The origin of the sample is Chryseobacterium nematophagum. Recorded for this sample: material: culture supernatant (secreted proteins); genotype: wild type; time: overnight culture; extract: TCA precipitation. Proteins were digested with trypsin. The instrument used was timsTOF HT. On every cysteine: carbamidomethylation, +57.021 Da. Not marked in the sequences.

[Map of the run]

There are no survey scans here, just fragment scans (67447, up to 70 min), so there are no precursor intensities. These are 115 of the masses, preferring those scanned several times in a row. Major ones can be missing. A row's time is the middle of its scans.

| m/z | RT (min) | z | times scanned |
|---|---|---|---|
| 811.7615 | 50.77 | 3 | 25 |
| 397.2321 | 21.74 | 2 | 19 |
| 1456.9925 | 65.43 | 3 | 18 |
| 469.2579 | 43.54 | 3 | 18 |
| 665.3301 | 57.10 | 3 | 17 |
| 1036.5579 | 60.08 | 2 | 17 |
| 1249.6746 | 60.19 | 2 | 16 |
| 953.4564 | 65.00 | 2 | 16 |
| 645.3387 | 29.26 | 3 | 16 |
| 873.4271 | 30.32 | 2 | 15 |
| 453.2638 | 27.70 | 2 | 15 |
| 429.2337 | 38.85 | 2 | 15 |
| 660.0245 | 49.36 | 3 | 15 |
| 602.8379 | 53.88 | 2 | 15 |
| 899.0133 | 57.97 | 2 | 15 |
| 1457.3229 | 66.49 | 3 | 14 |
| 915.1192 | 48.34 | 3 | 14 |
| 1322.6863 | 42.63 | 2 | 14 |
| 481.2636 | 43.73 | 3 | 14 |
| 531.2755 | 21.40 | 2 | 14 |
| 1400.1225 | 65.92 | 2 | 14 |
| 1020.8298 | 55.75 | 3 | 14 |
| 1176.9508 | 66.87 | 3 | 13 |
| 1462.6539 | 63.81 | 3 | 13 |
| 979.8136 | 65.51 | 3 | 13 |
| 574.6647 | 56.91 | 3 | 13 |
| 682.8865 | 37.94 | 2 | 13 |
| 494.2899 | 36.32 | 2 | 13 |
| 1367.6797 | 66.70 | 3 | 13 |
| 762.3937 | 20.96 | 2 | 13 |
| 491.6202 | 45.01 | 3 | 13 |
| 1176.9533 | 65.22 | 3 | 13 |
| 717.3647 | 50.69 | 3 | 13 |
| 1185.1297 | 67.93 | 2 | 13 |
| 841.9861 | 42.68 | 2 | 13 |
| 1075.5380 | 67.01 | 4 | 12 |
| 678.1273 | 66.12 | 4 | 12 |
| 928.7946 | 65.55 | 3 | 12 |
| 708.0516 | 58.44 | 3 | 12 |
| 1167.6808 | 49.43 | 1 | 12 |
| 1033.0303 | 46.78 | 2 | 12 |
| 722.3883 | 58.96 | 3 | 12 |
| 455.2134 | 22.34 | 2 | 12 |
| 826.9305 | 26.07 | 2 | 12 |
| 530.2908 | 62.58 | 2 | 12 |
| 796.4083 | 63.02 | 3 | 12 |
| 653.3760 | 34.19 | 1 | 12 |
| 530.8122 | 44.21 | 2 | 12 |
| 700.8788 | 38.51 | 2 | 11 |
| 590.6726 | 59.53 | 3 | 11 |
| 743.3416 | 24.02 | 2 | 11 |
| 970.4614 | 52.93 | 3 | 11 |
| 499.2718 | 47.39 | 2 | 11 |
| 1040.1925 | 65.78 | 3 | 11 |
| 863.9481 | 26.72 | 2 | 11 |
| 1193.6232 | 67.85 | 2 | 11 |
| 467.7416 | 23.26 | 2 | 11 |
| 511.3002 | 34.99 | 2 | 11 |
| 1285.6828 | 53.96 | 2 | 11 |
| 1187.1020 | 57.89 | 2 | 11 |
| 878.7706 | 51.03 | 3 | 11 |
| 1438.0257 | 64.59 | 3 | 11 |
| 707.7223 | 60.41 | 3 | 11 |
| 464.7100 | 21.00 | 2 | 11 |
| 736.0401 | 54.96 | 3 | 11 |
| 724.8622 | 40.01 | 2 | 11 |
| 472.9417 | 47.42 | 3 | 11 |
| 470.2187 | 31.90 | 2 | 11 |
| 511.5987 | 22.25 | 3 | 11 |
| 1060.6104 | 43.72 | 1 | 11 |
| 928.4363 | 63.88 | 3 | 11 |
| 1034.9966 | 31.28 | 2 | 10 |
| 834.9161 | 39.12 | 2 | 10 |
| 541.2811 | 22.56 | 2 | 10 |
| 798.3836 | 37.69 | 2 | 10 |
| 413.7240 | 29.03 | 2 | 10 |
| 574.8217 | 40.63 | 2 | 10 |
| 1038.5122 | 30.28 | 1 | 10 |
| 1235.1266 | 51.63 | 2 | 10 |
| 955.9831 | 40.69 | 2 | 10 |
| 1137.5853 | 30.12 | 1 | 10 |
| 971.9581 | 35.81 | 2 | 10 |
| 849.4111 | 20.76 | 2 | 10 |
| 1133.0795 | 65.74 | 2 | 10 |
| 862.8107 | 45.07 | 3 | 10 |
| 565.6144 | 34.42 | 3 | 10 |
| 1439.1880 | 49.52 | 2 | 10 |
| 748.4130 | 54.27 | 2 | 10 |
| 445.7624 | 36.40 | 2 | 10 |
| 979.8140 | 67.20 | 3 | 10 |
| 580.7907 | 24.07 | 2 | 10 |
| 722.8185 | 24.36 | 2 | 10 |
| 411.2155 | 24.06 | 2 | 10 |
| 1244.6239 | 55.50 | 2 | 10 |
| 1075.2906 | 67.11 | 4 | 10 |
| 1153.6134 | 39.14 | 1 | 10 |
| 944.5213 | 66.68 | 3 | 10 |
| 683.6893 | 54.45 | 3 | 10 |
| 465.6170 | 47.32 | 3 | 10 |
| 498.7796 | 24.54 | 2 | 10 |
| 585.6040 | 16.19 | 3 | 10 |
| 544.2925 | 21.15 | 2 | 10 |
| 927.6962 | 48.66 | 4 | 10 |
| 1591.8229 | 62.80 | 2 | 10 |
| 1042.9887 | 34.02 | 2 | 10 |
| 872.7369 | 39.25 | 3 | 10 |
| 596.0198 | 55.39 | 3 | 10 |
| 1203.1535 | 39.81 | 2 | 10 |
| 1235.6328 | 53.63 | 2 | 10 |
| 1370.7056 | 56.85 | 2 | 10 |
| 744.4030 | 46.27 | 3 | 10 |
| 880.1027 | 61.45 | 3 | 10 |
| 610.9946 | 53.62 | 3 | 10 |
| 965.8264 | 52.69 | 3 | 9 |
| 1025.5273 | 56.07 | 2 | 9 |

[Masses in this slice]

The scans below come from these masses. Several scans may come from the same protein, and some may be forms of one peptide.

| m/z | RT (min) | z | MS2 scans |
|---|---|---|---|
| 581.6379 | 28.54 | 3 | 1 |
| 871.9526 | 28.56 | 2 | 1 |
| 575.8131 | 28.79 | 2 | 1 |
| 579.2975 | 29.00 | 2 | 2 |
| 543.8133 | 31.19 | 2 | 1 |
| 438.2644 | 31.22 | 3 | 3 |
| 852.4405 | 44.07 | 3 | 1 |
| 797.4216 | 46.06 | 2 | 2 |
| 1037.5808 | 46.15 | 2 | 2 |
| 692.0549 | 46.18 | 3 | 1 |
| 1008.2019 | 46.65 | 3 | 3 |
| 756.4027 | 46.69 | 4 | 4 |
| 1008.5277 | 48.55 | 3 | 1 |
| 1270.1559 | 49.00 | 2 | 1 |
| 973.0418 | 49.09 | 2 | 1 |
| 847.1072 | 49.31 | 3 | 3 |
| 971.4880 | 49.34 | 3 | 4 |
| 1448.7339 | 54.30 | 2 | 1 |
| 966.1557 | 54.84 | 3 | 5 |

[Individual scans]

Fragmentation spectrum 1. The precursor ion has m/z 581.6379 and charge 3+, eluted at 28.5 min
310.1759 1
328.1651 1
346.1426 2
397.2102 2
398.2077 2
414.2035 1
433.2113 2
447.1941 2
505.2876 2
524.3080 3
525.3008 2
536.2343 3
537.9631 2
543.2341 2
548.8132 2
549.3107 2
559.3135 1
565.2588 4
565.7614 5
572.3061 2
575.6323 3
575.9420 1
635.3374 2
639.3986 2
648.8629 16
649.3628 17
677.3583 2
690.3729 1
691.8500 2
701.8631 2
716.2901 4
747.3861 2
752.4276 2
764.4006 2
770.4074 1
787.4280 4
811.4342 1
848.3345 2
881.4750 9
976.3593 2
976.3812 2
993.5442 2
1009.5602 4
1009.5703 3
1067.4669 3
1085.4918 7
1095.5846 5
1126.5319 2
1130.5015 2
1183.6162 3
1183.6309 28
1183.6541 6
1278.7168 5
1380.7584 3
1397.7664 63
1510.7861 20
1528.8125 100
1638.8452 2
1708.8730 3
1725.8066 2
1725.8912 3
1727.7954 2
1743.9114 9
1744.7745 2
Candidate sequences:
  DVMTISSKENLKSYK	0.99
Labelled peaks:
y2 310.1759
b3 346.1426
y3 397.2102
internal MTIS 433.2113
b4 447.1941
y8²⁺ 505.2876
y4 525.3008
y9²⁺ 548.8132
y9²⁺ M+1 549.3107
precursor-H2O³⁺ 575.6323
y11²⁺ 648.8629
y11²⁺ M+1 649.3628
y12-H2O²⁺ 690.3729
y6 752.4276
y7 881.4750
y8 1009.5703
y10 1183.6309
y11-H2O 1278.7168
y12-NH3 1380.7584
y12 1397.7664
y13-H2O 1510.7861
y13 1528.8125

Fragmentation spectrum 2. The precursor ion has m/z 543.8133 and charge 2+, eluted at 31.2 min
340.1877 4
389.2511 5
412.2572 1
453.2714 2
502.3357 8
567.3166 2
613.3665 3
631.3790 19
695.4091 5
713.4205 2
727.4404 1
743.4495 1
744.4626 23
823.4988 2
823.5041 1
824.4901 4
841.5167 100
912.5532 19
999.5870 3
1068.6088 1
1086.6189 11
Candidate sequences:
  SSAPLEINKK	0.99
Labelled peaks:
internal PLE 340.1877
y3 389.2511
y7-H2O²⁺ 412.2572
internal PLEI 453.2714
y4 502.3357
internal PLEIN 567.3166
y5-H2O 613.3665
y5 631.3790
internal PLEINK 695.4091
y6-NH3 727.4404
y6 744.4626
y7-H2O 823.5041
y7-NH3 824.4901
y7 841.5167
y8 912.5532
y9 999.5870
precursor 1086.6189

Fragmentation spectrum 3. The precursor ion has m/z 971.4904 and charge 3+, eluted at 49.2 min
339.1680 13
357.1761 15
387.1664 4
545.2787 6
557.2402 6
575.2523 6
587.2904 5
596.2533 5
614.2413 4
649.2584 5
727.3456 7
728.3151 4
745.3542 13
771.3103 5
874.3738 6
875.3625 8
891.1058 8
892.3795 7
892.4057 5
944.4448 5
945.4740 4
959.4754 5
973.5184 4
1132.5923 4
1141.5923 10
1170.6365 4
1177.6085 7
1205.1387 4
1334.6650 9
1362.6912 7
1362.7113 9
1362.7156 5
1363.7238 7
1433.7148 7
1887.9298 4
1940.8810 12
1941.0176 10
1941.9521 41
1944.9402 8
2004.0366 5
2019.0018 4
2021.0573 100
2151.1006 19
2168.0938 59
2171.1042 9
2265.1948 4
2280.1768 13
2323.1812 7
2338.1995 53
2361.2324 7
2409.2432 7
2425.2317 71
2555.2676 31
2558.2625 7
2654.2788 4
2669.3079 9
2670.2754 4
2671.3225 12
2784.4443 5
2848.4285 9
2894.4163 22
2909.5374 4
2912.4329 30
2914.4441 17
Candidate sequences:
  EINMSGIM[Oxidation]PGNYIISVETQ[Deamidated]TQTVNKK	0.30
  EINMSGIM[Oxidation]PGNYIISVETQTQ[Deamidated]TVNKK	0.30
  EINMSGIM[Oxidation]PGNYIISVETQTQTVN[Deamidated]KK	0.25
  other	0.15
The peaks do not settle the modification site.
Labelled peaks for the first candidate:
b3-H2O 339.1680
b3 357.1761
b5-H2O 557.2402
b5 575.2523
b7-H2O 727.3456
b7 745.3542
b8-H2O 874.3738
b8-NH3 875.3625
b8 892.3795
y20-NH3²⁺ 1132.5923
y10 1177.6085
y12 1363.7238
y18-NH3 2004.0366
y18 2021.0573
y19-NH3 2151.1006
y19 2168.0938
y21 2338.1995
y22-CH4SO 2361.2324
y22 2425.2317
y24 2670.2754
precursor 2912.4329

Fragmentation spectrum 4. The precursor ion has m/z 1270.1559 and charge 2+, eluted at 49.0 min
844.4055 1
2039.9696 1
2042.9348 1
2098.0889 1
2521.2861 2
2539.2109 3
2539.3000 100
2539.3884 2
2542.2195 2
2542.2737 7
Candidate sequences:
  NIVN[Deamidated]STVDIYPSQVKDVMTISSK	0.35
  N[Deamidated]IVNSTVDIYPSQVKDVMTISSK	0.20
  other	0.45
The peaks do not settle the modification site.
Labelled peaks for the first candidate:
b8 844.4055
y19 2098.0889
precursor 2539.3000

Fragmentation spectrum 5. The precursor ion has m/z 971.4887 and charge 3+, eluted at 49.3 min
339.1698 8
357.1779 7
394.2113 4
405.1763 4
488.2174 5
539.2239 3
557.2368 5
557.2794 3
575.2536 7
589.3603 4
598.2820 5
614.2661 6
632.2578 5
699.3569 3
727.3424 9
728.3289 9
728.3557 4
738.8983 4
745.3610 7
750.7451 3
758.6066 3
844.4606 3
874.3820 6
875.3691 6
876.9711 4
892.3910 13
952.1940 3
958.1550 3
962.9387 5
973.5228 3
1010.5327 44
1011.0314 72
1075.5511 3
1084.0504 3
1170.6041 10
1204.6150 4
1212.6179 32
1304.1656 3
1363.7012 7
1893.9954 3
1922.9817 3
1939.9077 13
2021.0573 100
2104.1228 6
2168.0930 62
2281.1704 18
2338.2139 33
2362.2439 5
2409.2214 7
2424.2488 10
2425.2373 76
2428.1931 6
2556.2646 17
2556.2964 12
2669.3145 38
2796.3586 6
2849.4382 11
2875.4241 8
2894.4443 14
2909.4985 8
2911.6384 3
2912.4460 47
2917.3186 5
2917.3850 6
Candidate sequences:
  EINMSGIM[Oxidation]PGNYIISVETQTQ[Deamidated]TVNKK	0.40
  EINMSGIM[Oxidation]PGNYIISVETQ[Deamidated]TQTVNKK	0.40
  other	0.20
The peaks do not settle the modification site.
Labelled peaks for the first candidate:
b3-H2O 339.1698
b3 357.1779
b4 488.2174
b5-H2O 557.2368
b5 575.2536
y5 589.3603
b6-H2O 614.2661
b7-H2O 727.3424
b7-NH3 728.3289
y13²⁺ 738.8983
b7 745.3610
b8-H2O 874.3820
b8-NH3 875.3691
y15²⁺ 876.9711
b8 892.3910
y18²⁺ 1011.0314
y19-H2O²⁺ 1075.5511
y22-NH3²⁺ 1204.6150
y12 1363.7012
y18 2021.0573
y19 2168.0930
y20 2281.1704
y21 2338.2139
y22 2425.2373
y23 2556.2646
precursor 2912.4460

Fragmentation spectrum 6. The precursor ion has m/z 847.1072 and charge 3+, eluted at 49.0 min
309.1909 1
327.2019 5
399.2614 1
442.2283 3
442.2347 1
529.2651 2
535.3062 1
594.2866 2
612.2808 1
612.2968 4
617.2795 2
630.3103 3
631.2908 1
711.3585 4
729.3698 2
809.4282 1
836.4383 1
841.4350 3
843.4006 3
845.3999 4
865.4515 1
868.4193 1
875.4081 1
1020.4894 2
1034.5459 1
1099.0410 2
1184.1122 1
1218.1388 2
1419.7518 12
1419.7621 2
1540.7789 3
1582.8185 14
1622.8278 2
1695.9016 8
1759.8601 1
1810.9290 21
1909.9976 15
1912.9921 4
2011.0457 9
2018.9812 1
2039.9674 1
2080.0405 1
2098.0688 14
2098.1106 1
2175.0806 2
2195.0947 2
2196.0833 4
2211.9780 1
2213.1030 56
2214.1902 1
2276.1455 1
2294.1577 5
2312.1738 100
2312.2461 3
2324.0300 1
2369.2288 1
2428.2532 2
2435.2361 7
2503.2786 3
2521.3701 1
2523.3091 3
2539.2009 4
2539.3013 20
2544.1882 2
Candidate sequences:
  NIVN[Deamidated]STVDIYPSQVKDVMTISSK	0.90
Labelled peaks:
b3-H2O 309.1909
b3 327.2019
b4 442.2283
b5 529.2651
y5 535.3062
b6-H2O 612.2968
b6 630.3103
precursor-NH3³⁺ 841.4350
y13 1419.7518
y14 1582.8185
y15 1695.9016
y16 1810.9290
y17 1909.9976
y18 2011.0457
y19 2098.0688
y20-H2O 2195.0947
y20-NH3 2196.0833
y20 2213.1030
y21-H2O 2294.1577
y21 2312.1738
precursor 2539.3013

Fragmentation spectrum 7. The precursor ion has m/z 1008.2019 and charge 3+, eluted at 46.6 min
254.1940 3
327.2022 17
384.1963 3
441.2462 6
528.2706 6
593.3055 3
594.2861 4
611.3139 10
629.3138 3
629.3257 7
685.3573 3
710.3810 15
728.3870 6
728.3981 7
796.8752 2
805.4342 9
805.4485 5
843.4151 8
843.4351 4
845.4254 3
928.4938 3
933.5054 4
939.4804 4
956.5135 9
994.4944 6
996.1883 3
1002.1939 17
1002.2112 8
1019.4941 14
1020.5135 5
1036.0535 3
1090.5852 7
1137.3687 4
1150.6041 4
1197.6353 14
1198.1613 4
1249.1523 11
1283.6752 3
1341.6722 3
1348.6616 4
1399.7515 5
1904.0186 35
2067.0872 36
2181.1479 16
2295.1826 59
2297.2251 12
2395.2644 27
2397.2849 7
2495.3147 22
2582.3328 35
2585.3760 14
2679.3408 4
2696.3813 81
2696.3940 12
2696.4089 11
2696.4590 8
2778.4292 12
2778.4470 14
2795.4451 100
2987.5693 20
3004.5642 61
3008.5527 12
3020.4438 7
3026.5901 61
Compared with scan 6, this peptide measures about 483.28 Da heavier. Recurring here: scan 6's b3. Moved by the same mass: scan 6's y20 to 2696.3813 (y24 here), y21 to 2795.4451 (y25 here).
Candidate sequences:
  NIVNSTVDIYPSQVKDVMTISSKENLK	0.90
Labelled peaks:
b3 327.2022
b4 441.2462
b5 528.2706
b6-H2O 611.3139
b6 629.3257
b7-H2O 710.3810
b7 728.3981
y7 805.4485
b8 843.4151
b9-NH3 939.4804
b9 956.5135
precursor-H2O³⁺ 1002.1939
y19²⁺ 1090.5852
y10 1150.6041
y21²⁺ 1197.6353
y17 1904.0186
y18 2067.0872
y20 2295.1826
y22 2495.3147
y23 2582.3328
y24-NH3 2679.3408
y24 2696.3813
y25-NH3 2778.4292
y25 2795.4451

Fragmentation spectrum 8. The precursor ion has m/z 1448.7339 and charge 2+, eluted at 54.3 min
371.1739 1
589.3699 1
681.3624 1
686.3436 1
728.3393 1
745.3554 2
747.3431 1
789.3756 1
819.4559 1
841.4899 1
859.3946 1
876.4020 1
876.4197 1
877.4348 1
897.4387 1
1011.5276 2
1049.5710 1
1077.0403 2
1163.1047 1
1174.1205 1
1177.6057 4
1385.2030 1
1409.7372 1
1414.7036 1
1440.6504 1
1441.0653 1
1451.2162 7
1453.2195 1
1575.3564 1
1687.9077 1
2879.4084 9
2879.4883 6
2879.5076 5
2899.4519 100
Candidate sequences:
  EINMSGIMPGNYIISVETQTQ[Deamidated]TVNKK	0.50
  other	0.50
Labelled peaks:
y5 589.3699
b7-NH3 728.3393
b7 745.3554
y7 819.4559
b8 876.4020
y10 1177.6057

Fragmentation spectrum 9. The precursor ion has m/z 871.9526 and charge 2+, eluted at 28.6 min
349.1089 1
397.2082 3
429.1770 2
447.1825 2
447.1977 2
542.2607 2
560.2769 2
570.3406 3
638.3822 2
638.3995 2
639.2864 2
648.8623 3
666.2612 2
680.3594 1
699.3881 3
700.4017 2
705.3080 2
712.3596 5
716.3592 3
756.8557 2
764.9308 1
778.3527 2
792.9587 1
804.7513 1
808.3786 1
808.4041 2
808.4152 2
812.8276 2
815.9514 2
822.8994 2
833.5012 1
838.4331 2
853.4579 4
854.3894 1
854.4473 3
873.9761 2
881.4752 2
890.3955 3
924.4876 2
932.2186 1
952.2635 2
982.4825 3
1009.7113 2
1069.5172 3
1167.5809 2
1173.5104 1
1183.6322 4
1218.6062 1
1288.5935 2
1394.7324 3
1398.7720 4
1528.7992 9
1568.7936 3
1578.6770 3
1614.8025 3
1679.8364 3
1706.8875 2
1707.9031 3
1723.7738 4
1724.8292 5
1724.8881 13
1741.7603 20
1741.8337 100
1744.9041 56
The same neutral mass as scan 1, in a different charge state and at about the same time. Recurring here: scan 1's b4, y3, y7, y10, y11²⁺ and y13.
Candidate sequences:
  DVMTISSKENLKSYK	0.90
Labelled peaks:
y3 397.2082
b4-H2O 429.1770
b4 447.1977
b5-H2O 542.2607
b5 560.2769
y5 638.3822
y11²⁺ 648.8623
y12²⁺ 699.3881
y7 881.4752
y10 1183.6322
b11 1218.6062
y13 1528.7992

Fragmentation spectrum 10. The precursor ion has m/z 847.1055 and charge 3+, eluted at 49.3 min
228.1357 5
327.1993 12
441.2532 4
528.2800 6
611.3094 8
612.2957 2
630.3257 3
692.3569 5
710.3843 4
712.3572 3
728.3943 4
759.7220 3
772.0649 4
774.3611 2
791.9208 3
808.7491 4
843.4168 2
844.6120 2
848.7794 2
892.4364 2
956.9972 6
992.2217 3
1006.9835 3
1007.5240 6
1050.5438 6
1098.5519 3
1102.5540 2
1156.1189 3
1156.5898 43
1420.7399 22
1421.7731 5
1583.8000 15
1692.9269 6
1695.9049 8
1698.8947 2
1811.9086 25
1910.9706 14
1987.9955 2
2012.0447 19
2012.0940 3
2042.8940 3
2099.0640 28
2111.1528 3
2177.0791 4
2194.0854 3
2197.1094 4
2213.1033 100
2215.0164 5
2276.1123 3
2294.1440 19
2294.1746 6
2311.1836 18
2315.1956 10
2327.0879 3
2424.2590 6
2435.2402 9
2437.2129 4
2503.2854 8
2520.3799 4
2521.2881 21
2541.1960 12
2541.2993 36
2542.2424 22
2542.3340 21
Against scan 7, this peptide measures about 483.29 Da lighter. The peaks in common include that scan's b3, b4, b5, b7 and b8. Moved by the same mass: scan 7's y17 to 1420.7399 (y13 here), y18 to 1583.8000 (y14 here), y20 to 1811.9086 (y16 here), y22 to 2012.0447 (y18 here), y23 to 2099.0640 (y19 here).
Candidate sequences:
  NIVNSTVDIYPSQ[Deamidated]VKDVMTISSK	0.55
  other	0.45
Labelled peaks:
b2 228.1357
b3 327.1993
b4 441.2532
b5 528.2800
b6-H2O 611.3094
b6-NH3 612.2957
b7-H2O 710.3843
b7 728.3943
b8 843.4168
y20-NH3²⁺ 1098.5519
b10-NH3 1102.5540
y21²⁺ 1156.5898
y13 1420.7399
y14 1583.8000
y16 1811.9086
y17 1910.9706
b18-NH3 1987.9955
y18 2012.0447
y19 2099.0640
y20 2213.1033
y21-H2O 2294.1440

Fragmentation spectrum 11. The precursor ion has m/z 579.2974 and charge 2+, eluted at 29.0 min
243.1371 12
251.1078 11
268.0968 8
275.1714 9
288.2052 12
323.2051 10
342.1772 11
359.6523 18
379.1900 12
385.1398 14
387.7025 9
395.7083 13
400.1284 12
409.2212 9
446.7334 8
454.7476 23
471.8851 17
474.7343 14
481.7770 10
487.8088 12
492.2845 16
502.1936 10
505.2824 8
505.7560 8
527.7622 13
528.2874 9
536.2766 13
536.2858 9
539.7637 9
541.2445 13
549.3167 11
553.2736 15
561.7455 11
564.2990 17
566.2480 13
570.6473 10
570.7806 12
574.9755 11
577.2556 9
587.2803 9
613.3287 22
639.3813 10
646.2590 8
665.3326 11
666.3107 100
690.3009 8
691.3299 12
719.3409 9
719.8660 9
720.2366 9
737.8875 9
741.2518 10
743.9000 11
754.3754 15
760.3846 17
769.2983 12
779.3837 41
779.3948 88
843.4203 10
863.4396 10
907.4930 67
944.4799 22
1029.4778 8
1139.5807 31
Candidate sequences:
  SYKIFDEAGK	0.99
Labelled peaks:
y3 275.1714
b4 492.2845
precursor-NH3²⁺ 570.7806
y6 666.3107
b6 754.3754
y7 779.3948
y8 907.4930

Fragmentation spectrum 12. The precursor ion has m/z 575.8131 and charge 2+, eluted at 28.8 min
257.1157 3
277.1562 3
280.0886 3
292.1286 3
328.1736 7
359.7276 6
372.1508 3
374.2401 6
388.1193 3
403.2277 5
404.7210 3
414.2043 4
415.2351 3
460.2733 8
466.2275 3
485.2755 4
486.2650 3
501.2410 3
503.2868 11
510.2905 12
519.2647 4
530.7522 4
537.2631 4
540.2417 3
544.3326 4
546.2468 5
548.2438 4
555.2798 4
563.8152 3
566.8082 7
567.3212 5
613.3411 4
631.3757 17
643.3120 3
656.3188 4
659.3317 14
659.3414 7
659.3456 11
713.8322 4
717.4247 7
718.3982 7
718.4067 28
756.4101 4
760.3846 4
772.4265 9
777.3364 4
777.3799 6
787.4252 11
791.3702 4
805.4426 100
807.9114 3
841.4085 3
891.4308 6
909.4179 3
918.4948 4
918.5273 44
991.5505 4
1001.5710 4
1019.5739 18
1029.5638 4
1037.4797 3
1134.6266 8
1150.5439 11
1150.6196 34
Candidate sequences:
  MTISSKENLK	0.99
Labelled peaks:
b3-H2O 328.1736
y3 374.2401
y7²⁺ 403.2277
y4-H2O 485.2755
y4 503.2868
y9²⁺ 510.2905
precursor-H2O²⁺ 566.8082
y5 631.3757
y6 718.4067
b7 777.3799
y7-H2O 787.4252
y7 805.4426
b8 891.4308
y8 918.5273
y9-H2O 1001.5710
y9 1019.5739
precursor 1150.6196

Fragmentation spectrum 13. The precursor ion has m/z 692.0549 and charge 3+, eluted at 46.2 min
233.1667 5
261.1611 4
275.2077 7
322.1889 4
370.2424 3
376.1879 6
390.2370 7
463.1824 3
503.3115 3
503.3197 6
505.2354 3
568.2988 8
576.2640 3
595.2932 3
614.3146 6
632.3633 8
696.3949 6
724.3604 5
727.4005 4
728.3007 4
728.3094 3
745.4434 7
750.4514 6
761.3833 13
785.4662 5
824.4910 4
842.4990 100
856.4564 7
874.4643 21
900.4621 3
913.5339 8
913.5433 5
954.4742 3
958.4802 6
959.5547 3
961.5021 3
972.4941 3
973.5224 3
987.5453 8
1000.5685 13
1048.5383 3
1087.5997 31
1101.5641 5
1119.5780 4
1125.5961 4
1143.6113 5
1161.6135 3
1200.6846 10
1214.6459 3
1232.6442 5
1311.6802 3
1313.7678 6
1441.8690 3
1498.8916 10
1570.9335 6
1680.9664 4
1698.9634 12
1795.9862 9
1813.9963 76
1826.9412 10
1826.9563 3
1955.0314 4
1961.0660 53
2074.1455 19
Candidate sequences:
  IFDEAGKLISSAPLEIN[Deamidated]KK	0.95
Labelled peaks:
a2 233.1667
b2 261.1611
y2 275.2077
internal AGKL 370.2424
b3 376.1879
y3 390.2370
internal FDEA 463.1824
y4 503.3197
b4 505.2354
internal PLEIN[Deamidated] 568.2988
b5 576.2640
y5 632.3633
internal PLEIN[Deamidated]K 696.3949
y6 745.4434
b7 761.3833
y15²⁺ 785.4662
y7-H2O 824.4910
y7 842.4990
b8-H2O 856.4564
b8 874.4643
y8 913.5339
a9 959.5547
b9 987.5453
y9 1000.5685
y10 1087.5997
b11-H2O 1143.6113
b11 1161.6135
y11 1200.6846
b12-H2O 1214.6459
b12 1232.6442
b13-H2O 1311.6802
y12 1313.7678
y13 1441.8690
y14 1498.8916
y16-H2O 1680.9664
y16 1698.9634
y17-H2O 1795.9862
y17 1813.9963
y18 1961.0660
precursor 2074.1455

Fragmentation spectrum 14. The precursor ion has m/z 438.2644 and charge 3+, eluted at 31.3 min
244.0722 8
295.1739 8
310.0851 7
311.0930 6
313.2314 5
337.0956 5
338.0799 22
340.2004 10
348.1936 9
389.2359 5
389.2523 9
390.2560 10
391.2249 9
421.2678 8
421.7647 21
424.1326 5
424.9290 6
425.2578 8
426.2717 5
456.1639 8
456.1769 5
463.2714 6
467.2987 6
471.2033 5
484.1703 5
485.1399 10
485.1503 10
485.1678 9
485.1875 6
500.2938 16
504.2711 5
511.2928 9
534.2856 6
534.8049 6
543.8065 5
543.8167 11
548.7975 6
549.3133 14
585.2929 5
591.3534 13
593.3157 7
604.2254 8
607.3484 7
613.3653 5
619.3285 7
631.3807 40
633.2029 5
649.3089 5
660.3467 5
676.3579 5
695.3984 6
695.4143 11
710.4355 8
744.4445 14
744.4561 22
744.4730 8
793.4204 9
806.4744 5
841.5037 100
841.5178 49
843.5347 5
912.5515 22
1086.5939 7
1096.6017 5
Compared with scan 2, the neutral mass is about 226.16 Da heavier. The peaks in common include scan 2's y3, y5, y6, y7 and y8.
Candidate sequences:
  LISSAPLEINKK	0.99
Labelled peaks:
y3 389.2523
y7²⁺ 421.2678
y9²⁺ 500.2938
y10-H2O²⁺ 534.8049
y10²⁺ 543.8065
y11-H2O²⁺ 591.3534
y5-H2O 613.3653
y5 631.3807
y6 744.4561
y7 841.5178
y8 912.5515
y10 1086.5939

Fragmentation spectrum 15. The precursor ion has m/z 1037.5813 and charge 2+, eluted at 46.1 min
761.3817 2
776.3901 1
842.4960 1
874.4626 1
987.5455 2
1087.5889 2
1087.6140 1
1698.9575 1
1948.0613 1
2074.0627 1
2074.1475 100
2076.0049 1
The same neutral mass as scan 13, at another charge and at about the same time. The peaks in common include that scan's b7, b8, b9, y7, y10 and y16.
Candidate sequences:
  IFDEAGKLISSAPLEIN[Deamidated]KK	0.80
  other	0.20
Labelled peaks:
b7 761.3817
y7 842.4960
b8 874.4626
b9 987.5455
y10 1087.5889
y16 1698.9575
precursor 2074.1475

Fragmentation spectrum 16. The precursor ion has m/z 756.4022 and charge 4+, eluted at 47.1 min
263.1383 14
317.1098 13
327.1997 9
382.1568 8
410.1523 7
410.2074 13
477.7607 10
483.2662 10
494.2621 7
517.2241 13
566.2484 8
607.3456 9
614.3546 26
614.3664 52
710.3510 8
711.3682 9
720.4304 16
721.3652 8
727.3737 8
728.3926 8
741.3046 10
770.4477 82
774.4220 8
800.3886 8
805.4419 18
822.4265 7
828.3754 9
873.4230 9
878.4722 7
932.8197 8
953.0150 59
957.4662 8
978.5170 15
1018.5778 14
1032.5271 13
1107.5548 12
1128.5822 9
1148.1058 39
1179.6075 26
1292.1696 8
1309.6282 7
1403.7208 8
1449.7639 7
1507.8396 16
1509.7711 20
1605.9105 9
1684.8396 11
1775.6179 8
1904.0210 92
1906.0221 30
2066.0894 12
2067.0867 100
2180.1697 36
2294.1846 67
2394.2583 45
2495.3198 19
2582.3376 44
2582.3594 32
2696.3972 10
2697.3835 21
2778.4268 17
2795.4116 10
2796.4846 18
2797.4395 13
Same neutral mass as scan 7, in a different charge state and at about the same time. The peaks in common include that scan's b7, y7, y17, y18, y22, y23, y24 and y25.
Candidate sequences:
  NIVNSTVDIYPSQVKDVMTISSKENLK	0.90
Labelled peaks:
b3 327.1997
y5-NH3 614.3546
b7-NH3 711.3682
b7 728.3926
y7 805.4419
y20²⁺ 1148.1058
y17 1904.0210
y18 2067.0867
y19 2180.1697
y21 2394.2583
y22 2495.3198
y23 2582.3376
y24 2696.3972
y24 M+1 2697.3835
y25-NH3 2778.4268
y25 2795.4116

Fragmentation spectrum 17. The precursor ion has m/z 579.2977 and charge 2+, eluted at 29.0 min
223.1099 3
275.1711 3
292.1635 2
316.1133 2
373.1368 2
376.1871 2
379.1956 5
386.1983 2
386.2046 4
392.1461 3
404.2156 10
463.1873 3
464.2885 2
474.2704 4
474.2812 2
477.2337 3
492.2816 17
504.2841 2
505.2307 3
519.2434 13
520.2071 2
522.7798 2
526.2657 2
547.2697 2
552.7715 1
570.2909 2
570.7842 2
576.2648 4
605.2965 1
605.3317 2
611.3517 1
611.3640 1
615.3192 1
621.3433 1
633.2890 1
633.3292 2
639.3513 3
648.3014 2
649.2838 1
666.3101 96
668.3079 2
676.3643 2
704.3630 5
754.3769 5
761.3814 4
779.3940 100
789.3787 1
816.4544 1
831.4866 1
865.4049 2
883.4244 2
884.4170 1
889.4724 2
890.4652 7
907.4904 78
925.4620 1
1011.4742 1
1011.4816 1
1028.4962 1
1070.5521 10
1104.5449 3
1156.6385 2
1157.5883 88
The same precursor as scan 11 and at about the same time. The peaks in common include that scan's b4, b6, y3, y6, y7 and y8.
Candidate sequences:
  SYKIFDEAGK	0.99
Labelled peaks:
a2 223.1099
y3 275.1711
internal YK 292.1635
internal DEA 316.1133
internal DEAG 373.1368
internal IFD 376.1871
b3 379.1956
y4-H2O 386.2046
internal FDE 392.1461
y4 404.2156
a4 464.2885
b4-H2O 474.2704
b4 492.2816
internal KIFD 504.2841
internal IFDE 505.2307
y5 519.2434
precursor-H2O²⁺ 570.2909
precursor-NH3²⁺ 570.7842
a5 611.3517
b5-H2O 621.3433
b5 639.3513
y6-H2O 648.3014
y6-NH3 649.2838
y6 666.3101
b6 754.3769
y7-H2O 761.3814
y7 779.3940
b7-H2O 865.4049
b7 883.4244
y8-H2O 889.4724
y8-NH3 890.4652
y8 907.4904
b9 1011.4816
y9 1070.5521
precursor 1157.5883

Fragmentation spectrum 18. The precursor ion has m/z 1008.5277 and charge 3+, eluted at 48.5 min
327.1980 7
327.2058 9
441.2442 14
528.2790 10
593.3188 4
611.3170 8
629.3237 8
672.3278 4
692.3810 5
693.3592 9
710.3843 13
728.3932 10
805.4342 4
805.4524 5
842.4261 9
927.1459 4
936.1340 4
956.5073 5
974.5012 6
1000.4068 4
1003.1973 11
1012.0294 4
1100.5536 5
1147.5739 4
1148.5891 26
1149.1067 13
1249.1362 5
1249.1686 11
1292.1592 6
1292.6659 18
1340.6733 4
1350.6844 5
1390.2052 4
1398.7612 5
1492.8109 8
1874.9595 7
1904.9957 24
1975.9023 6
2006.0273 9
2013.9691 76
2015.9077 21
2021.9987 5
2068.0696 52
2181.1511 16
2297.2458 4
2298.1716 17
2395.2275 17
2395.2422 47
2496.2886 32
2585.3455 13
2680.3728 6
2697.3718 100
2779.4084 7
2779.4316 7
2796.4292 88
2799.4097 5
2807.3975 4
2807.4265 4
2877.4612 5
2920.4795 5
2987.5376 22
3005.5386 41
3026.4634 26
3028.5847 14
Compared with scan 7, this peptide measures about 0.98 Da heavier. The peaks in common include that scan's b3, b4, b5, b6, b7, b9 and y7. Shifted by that mass: that scan's y17 to 1904.9957, y18 to 2068.0696, y22 to 2496.2886, y24 to 2697.3718, y25 to 2796.4292.
Candidate sequences:
  NIVNSTVDIYPSQ[Deamidated]VKDVMTISSKENLK	0.85
  other	0.15
Labelled peaks:
b3 327.2058
b4 441.2442
b5 528.2790
b6-H2O 611.3170
b6 629.3237
b7-H2O 710.3843
b7 728.3932
y7 805.4342
b9 956.5073
y20²⁺ 1148.5891
y23²⁺ 1292.1592
y24-NH3²⁺ 1340.6733
y25-NH3²⁺ 1390.2052
y13 1492.8109
y17 1904.9957
y18 2068.0696
y19 2181.1511
y21 2395.2422
y22 2496.2886
y24-NH3 2680.3728
y24 2697.3718
y25-NH3 2779.4084
y25 2796.4292
b26 2877.4612

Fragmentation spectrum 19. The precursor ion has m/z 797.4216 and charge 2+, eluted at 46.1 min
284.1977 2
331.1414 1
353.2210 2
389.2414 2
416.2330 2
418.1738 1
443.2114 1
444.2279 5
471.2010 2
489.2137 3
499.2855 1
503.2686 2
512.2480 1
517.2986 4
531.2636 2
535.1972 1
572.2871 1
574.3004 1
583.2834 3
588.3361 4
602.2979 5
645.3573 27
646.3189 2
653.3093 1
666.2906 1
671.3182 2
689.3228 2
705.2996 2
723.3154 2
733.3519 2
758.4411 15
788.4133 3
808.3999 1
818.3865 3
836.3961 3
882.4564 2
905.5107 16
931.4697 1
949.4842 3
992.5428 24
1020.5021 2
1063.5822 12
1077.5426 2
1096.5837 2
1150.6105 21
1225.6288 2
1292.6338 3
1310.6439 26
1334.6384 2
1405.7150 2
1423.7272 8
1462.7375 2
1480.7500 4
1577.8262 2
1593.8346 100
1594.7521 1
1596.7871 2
Candidate sequences:
  IGICSASFLGAQEIK	0.99
Labelled peaks:
b3 284.1977
internal GIC 331.1414
y3 389.2414
a4 416.2330
internal GICS 418.1738
b4 444.2279
y4-H2O 499.2855
a5 503.2686
y4 517.2986
b5 531.2636
a6 574.3004
y5 588.3361
b6 602.2979
y6 645.3573
b7-H2O 671.3182
y7 758.4411
precursor-H2O²⁺ 788.4133
a8 808.3999
b8-H2O 818.3865
b8 836.3961
y8 905.5107
b9-H2O 931.4697
b9 949.4842
y9 992.5428
y10 1063.5822
b11 1077.5426
y11 1150.6105
y12-H2O 1292.6338
y12 1310.6439
b13 1334.6384
y13-H2O 1405.7150
y13 1423.7272
y14-H2O 1462.7375
y14 1480.7500
precursor 1593.8346

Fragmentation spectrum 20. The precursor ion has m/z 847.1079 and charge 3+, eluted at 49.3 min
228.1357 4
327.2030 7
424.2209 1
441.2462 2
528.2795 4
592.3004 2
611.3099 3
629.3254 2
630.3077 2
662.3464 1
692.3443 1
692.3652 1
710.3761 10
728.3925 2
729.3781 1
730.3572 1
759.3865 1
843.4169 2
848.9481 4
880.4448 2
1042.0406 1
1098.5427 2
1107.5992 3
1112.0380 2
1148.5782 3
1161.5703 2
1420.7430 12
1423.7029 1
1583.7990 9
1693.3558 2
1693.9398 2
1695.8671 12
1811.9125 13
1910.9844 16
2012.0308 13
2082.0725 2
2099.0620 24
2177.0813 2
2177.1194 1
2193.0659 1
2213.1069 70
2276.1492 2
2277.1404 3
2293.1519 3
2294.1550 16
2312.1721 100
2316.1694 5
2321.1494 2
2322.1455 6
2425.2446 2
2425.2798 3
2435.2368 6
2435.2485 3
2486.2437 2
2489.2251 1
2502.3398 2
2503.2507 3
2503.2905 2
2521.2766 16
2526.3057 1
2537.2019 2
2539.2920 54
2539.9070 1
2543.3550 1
The same precursor as scan 6 and at about the same time. A modification may sit on another residue here, which would move the fragments between the two sites. Recurring here: scan 6's b3, y20 and y21.
Candidate sequences:
  NIVNSTVDIYPSQ[Deamidated]VKDVMTISSK	0.95
Labelled peaks:
b2 228.1357
b3 327.2030
b4-NH3 424.2209
b4 441.2462
b5 528.2795
b6-H2O 611.3099
b6 629.3254
y12²⁺ 662.3464
b7 728.3925
b8 843.4169
y15²⁺ 848.9481
y8 880.4448
y20-NH3²⁺ 1098.5427
y10 1107.5992
y13 1420.7430
y14 1583.7990
y16 1811.9125
y17 1910.9844
y18 2012.0308
y19 2099.0620
y20 2213.1069
y21-H2O 2294.1550
y21 2312.1721
y22 2425.2446
precursor 2539.2920

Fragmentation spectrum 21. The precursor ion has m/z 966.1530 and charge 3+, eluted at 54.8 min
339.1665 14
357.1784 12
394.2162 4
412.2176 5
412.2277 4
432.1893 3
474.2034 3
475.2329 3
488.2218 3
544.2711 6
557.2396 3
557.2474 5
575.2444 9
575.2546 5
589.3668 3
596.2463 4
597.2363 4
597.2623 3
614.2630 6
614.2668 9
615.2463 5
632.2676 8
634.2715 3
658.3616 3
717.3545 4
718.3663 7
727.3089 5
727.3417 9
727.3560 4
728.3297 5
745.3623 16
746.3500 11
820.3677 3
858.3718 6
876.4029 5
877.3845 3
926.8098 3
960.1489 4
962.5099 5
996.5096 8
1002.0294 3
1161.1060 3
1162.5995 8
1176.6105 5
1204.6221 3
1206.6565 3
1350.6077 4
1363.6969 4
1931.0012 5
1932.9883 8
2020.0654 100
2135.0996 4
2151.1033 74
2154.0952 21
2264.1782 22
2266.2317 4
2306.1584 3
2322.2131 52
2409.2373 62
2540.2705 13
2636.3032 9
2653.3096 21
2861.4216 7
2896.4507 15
Candidate sequences:
  EINMSGIMPGNYIISVETQTQTVNKK selected as M+1	0.75
  other	0.25
Labelled peaks:
b3-H2O 339.1665
b3 357.1784
internal PGNY 432.1893
b4 488.2218
b5-H2O 557.2396
b5 575.2444
y5 589.3668
b6-H2O 614.2630
b6-NH3 615.2463
b6 632.2676
a7 717.3545
b7-H2O 727.3417
b7-NH3 728.3297
b7 745.3623
b8-H2O 858.3718
b8 876.4029
precursor-NH3³⁺ 960.1489
y18-NH3²⁺ 1002.0294
y21²⁺ 1161.1060
y10 1176.6105
y22²⁺ 1204.6221
y18 2020.0654
y19 2151.1033
y20 2264.1782
y24-NH3 2636.3032
y24 2653.3096

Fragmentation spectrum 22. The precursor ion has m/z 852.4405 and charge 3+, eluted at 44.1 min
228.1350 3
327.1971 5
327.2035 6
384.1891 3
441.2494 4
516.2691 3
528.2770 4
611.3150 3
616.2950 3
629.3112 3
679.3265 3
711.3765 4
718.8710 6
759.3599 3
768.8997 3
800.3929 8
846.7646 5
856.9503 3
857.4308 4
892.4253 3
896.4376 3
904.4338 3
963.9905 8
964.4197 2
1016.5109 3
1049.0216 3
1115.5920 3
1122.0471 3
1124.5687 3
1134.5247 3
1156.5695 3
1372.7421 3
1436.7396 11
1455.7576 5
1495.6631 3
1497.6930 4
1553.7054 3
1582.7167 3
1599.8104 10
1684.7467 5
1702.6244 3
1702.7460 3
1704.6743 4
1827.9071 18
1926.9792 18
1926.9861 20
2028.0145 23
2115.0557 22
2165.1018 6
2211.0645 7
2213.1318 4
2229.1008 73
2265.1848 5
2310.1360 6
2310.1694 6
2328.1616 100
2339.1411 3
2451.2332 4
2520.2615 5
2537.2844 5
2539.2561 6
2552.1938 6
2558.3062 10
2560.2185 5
Compared with scan 20, this peptide measures about 16.00 Da heavier. Recurring here: scan 20's b2, b3, b4 and b5. Moved by the same mass, divided by the ion's charge: scan 20's y8 to 896.4376, y13 to 1436.7396, y14 to 1599.8104, y15²⁺ to 856.9503, y16 to 1827.9071.
Candidate sequences:
  NIVNSTVDIYPSQ[Deamidated]VKDVM[Oxidation]TISSK	0.85
  other	0.15
Labelled peaks:
b2 228.1350
b3 327.2035
b4 441.2494
b5 528.2770
b6-H2O 611.3150
b7-NH3 711.3765
y13²⁺ 718.8710
y14²⁺ 800.3929
precursor-NH3³⁺ 846.7646
y15²⁺ 856.9503
y8 896.4376
y17²⁺ 963.9905
y19-H2O²⁺ 1049.0216
y13-CH4SO 1372.7421
y13 1436.7396
y14 1599.8104
y16 1827.9071
y17 1926.9792
y18 2028.0145
y19 2115.0557
y20-CH4SO 2165.1018
y20-H2O 2211.0645
y20 2229.1008
y21-H2O 2310.1694
y21 2328.1616

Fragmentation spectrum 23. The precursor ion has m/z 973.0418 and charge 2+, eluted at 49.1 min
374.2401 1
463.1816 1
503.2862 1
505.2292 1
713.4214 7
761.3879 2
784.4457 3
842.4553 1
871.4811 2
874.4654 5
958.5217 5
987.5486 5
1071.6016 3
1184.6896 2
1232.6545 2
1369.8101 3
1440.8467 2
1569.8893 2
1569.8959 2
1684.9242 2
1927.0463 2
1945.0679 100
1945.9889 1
Relative to scan 13, this peptide measures about 129.07 Da lighter. The peaks in common include that scan's b4, b7, b8, b9 and b12. Shifted by that mass: scan 13's y4 to 374.2401 (y3 here), y5 to 503.2862 (y4 here), y7 to 713.4214 (y6 here), y8 to 784.4457 (y7 here), y9 to 871.4811 (y8 here).
Candidate sequences:
  IFDEAGKLISSAPLEINK	0.99
Labelled peaks:
y3 374.2401
internal FDEA 463.1816
y4 503.2862
b4 505.2292
y6 713.4214
b7 761.3879
y7 784.4457
y8 871.4811
b8 874.4654
y9 958.5217
b9 987.5486
y10 1071.6016
y11 1184.6896
b12 1232.6545
y13 1369.8101
y14 1440.8467
y15 1569.8893
b16 1684.9242
precursor 1945.0679

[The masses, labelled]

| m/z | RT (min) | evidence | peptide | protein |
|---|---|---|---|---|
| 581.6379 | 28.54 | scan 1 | DVMTISSKENLKSYK | T9SS C-terminal target domain-containing protein (A0A3M7L6A9) |
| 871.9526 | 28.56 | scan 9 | DVMTISSKENLKSYK | T9SS C-terminal target domain-containing protein (A0A3M7L6A9) |
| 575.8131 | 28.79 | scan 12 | MTISSKENLK | T9SS C-terminal target domain-containing protein (A0A3M7L6A9) |
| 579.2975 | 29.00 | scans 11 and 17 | SYKIFDEAGK | T9SS C-terminal target domain-containing protein (A0A3M7L6A9) |
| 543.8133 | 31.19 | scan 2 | SSAPLEINKK | T9SS C-terminal target domain-containing protein (A0A3M7L6A9) |
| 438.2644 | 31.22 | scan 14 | LISSAPLEINKK | T9SS C-terminal target domain-containing protein (A0A3M7L6A9) |
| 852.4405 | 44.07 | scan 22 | NIVNSTVDIYPSQ[Deamidated]VKDVM[Oxidation]TISSK | T9SS C-terminal target domain-containing protein (A0A3M7L6A9) |
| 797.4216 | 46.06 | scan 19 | IGICSASFLGAQEIK | T9SS C-terminal target domain-containing protein (A0A3M7L6A9) |
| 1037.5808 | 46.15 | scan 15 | IFDEAGKLISSAPLEIN[Deamidated]KK (uncertain) | T9SS C-terminal target domain-containing protein (A0A3M7L6A9), if the peptide is right |
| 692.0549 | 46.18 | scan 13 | IFDEAGKLISSAPLEIN[Deamidated]KK | T9SS C-terminal target domain-containing protein (A0A3M7L6A9) |
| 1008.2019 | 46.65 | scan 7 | NIVNSTVDIYPSQVKDVMTISSKENLK | T9SS C-terminal target domain-containing protein (A0A3M7L6A9) |
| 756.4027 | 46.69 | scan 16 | NIVNSTVDIYPSQVKDVMTISSKENLK | T9SS C-terminal target domain-containing protein (A0A3M7L6A9) |
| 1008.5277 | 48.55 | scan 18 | NIVNSTVDIYPSQ[Deamidated]VKDVMTISSKENLK | T9SS C-terminal target domain-containing protein (A0A3M7L6A9) |
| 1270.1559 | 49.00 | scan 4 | NIVN[Deamidated]STVDIYPSQVKDVMTISSK (only a guess) | T9SS C-terminal target domain-containing protein (A0A3M7L6A9), if the peptide is right |
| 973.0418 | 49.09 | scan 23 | IFDEAGKLISSAPLEINK | T9SS C-terminal target domain-containing protein (A0A3M7L6A9) |
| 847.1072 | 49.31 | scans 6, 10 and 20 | NIVNSTVDIYPSQ[Deamidated]VKDVMTISSK | T9SS C-terminal target domain-containing protein (A0A3M7L6A9) |
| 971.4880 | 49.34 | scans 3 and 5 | EINMSGIM[Oxidation]PGNYIISVETQTQ[Deamidated]TVNKK (only a guess) | T9SS C-terminal target domain-containing protein (A0A3M7L6A9), if the peptide is right |
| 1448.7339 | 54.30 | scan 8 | EINMSGIMPGNYIISVETQTQ[Deamidated]TVNKK (uncertain) | T9SS C-terminal target domain-containing protein (A0A3M7L6A9), if the peptide is right |
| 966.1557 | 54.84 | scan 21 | EINMSGIMPGNYIISVETQTQTVNKK selected as M+1 (uncertain) | T9SS C-terminal target domain-containing protein (A0A3M7L6A9), if the peptide is right |

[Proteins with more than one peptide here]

- Scans 1, 2, 3, 6, 7, 9, 11, 12, 13, 14, 16, 17, 18, 19, 20, 22 and 23: 11 peptides of T9SS C-terminal target domain-containing protein (D1632_17680, A0A3M7L6A9). These scans cover residues 187-276 of its 280 residues. Scans 4, 5, 8, 10, 15 and 21 may belong here too.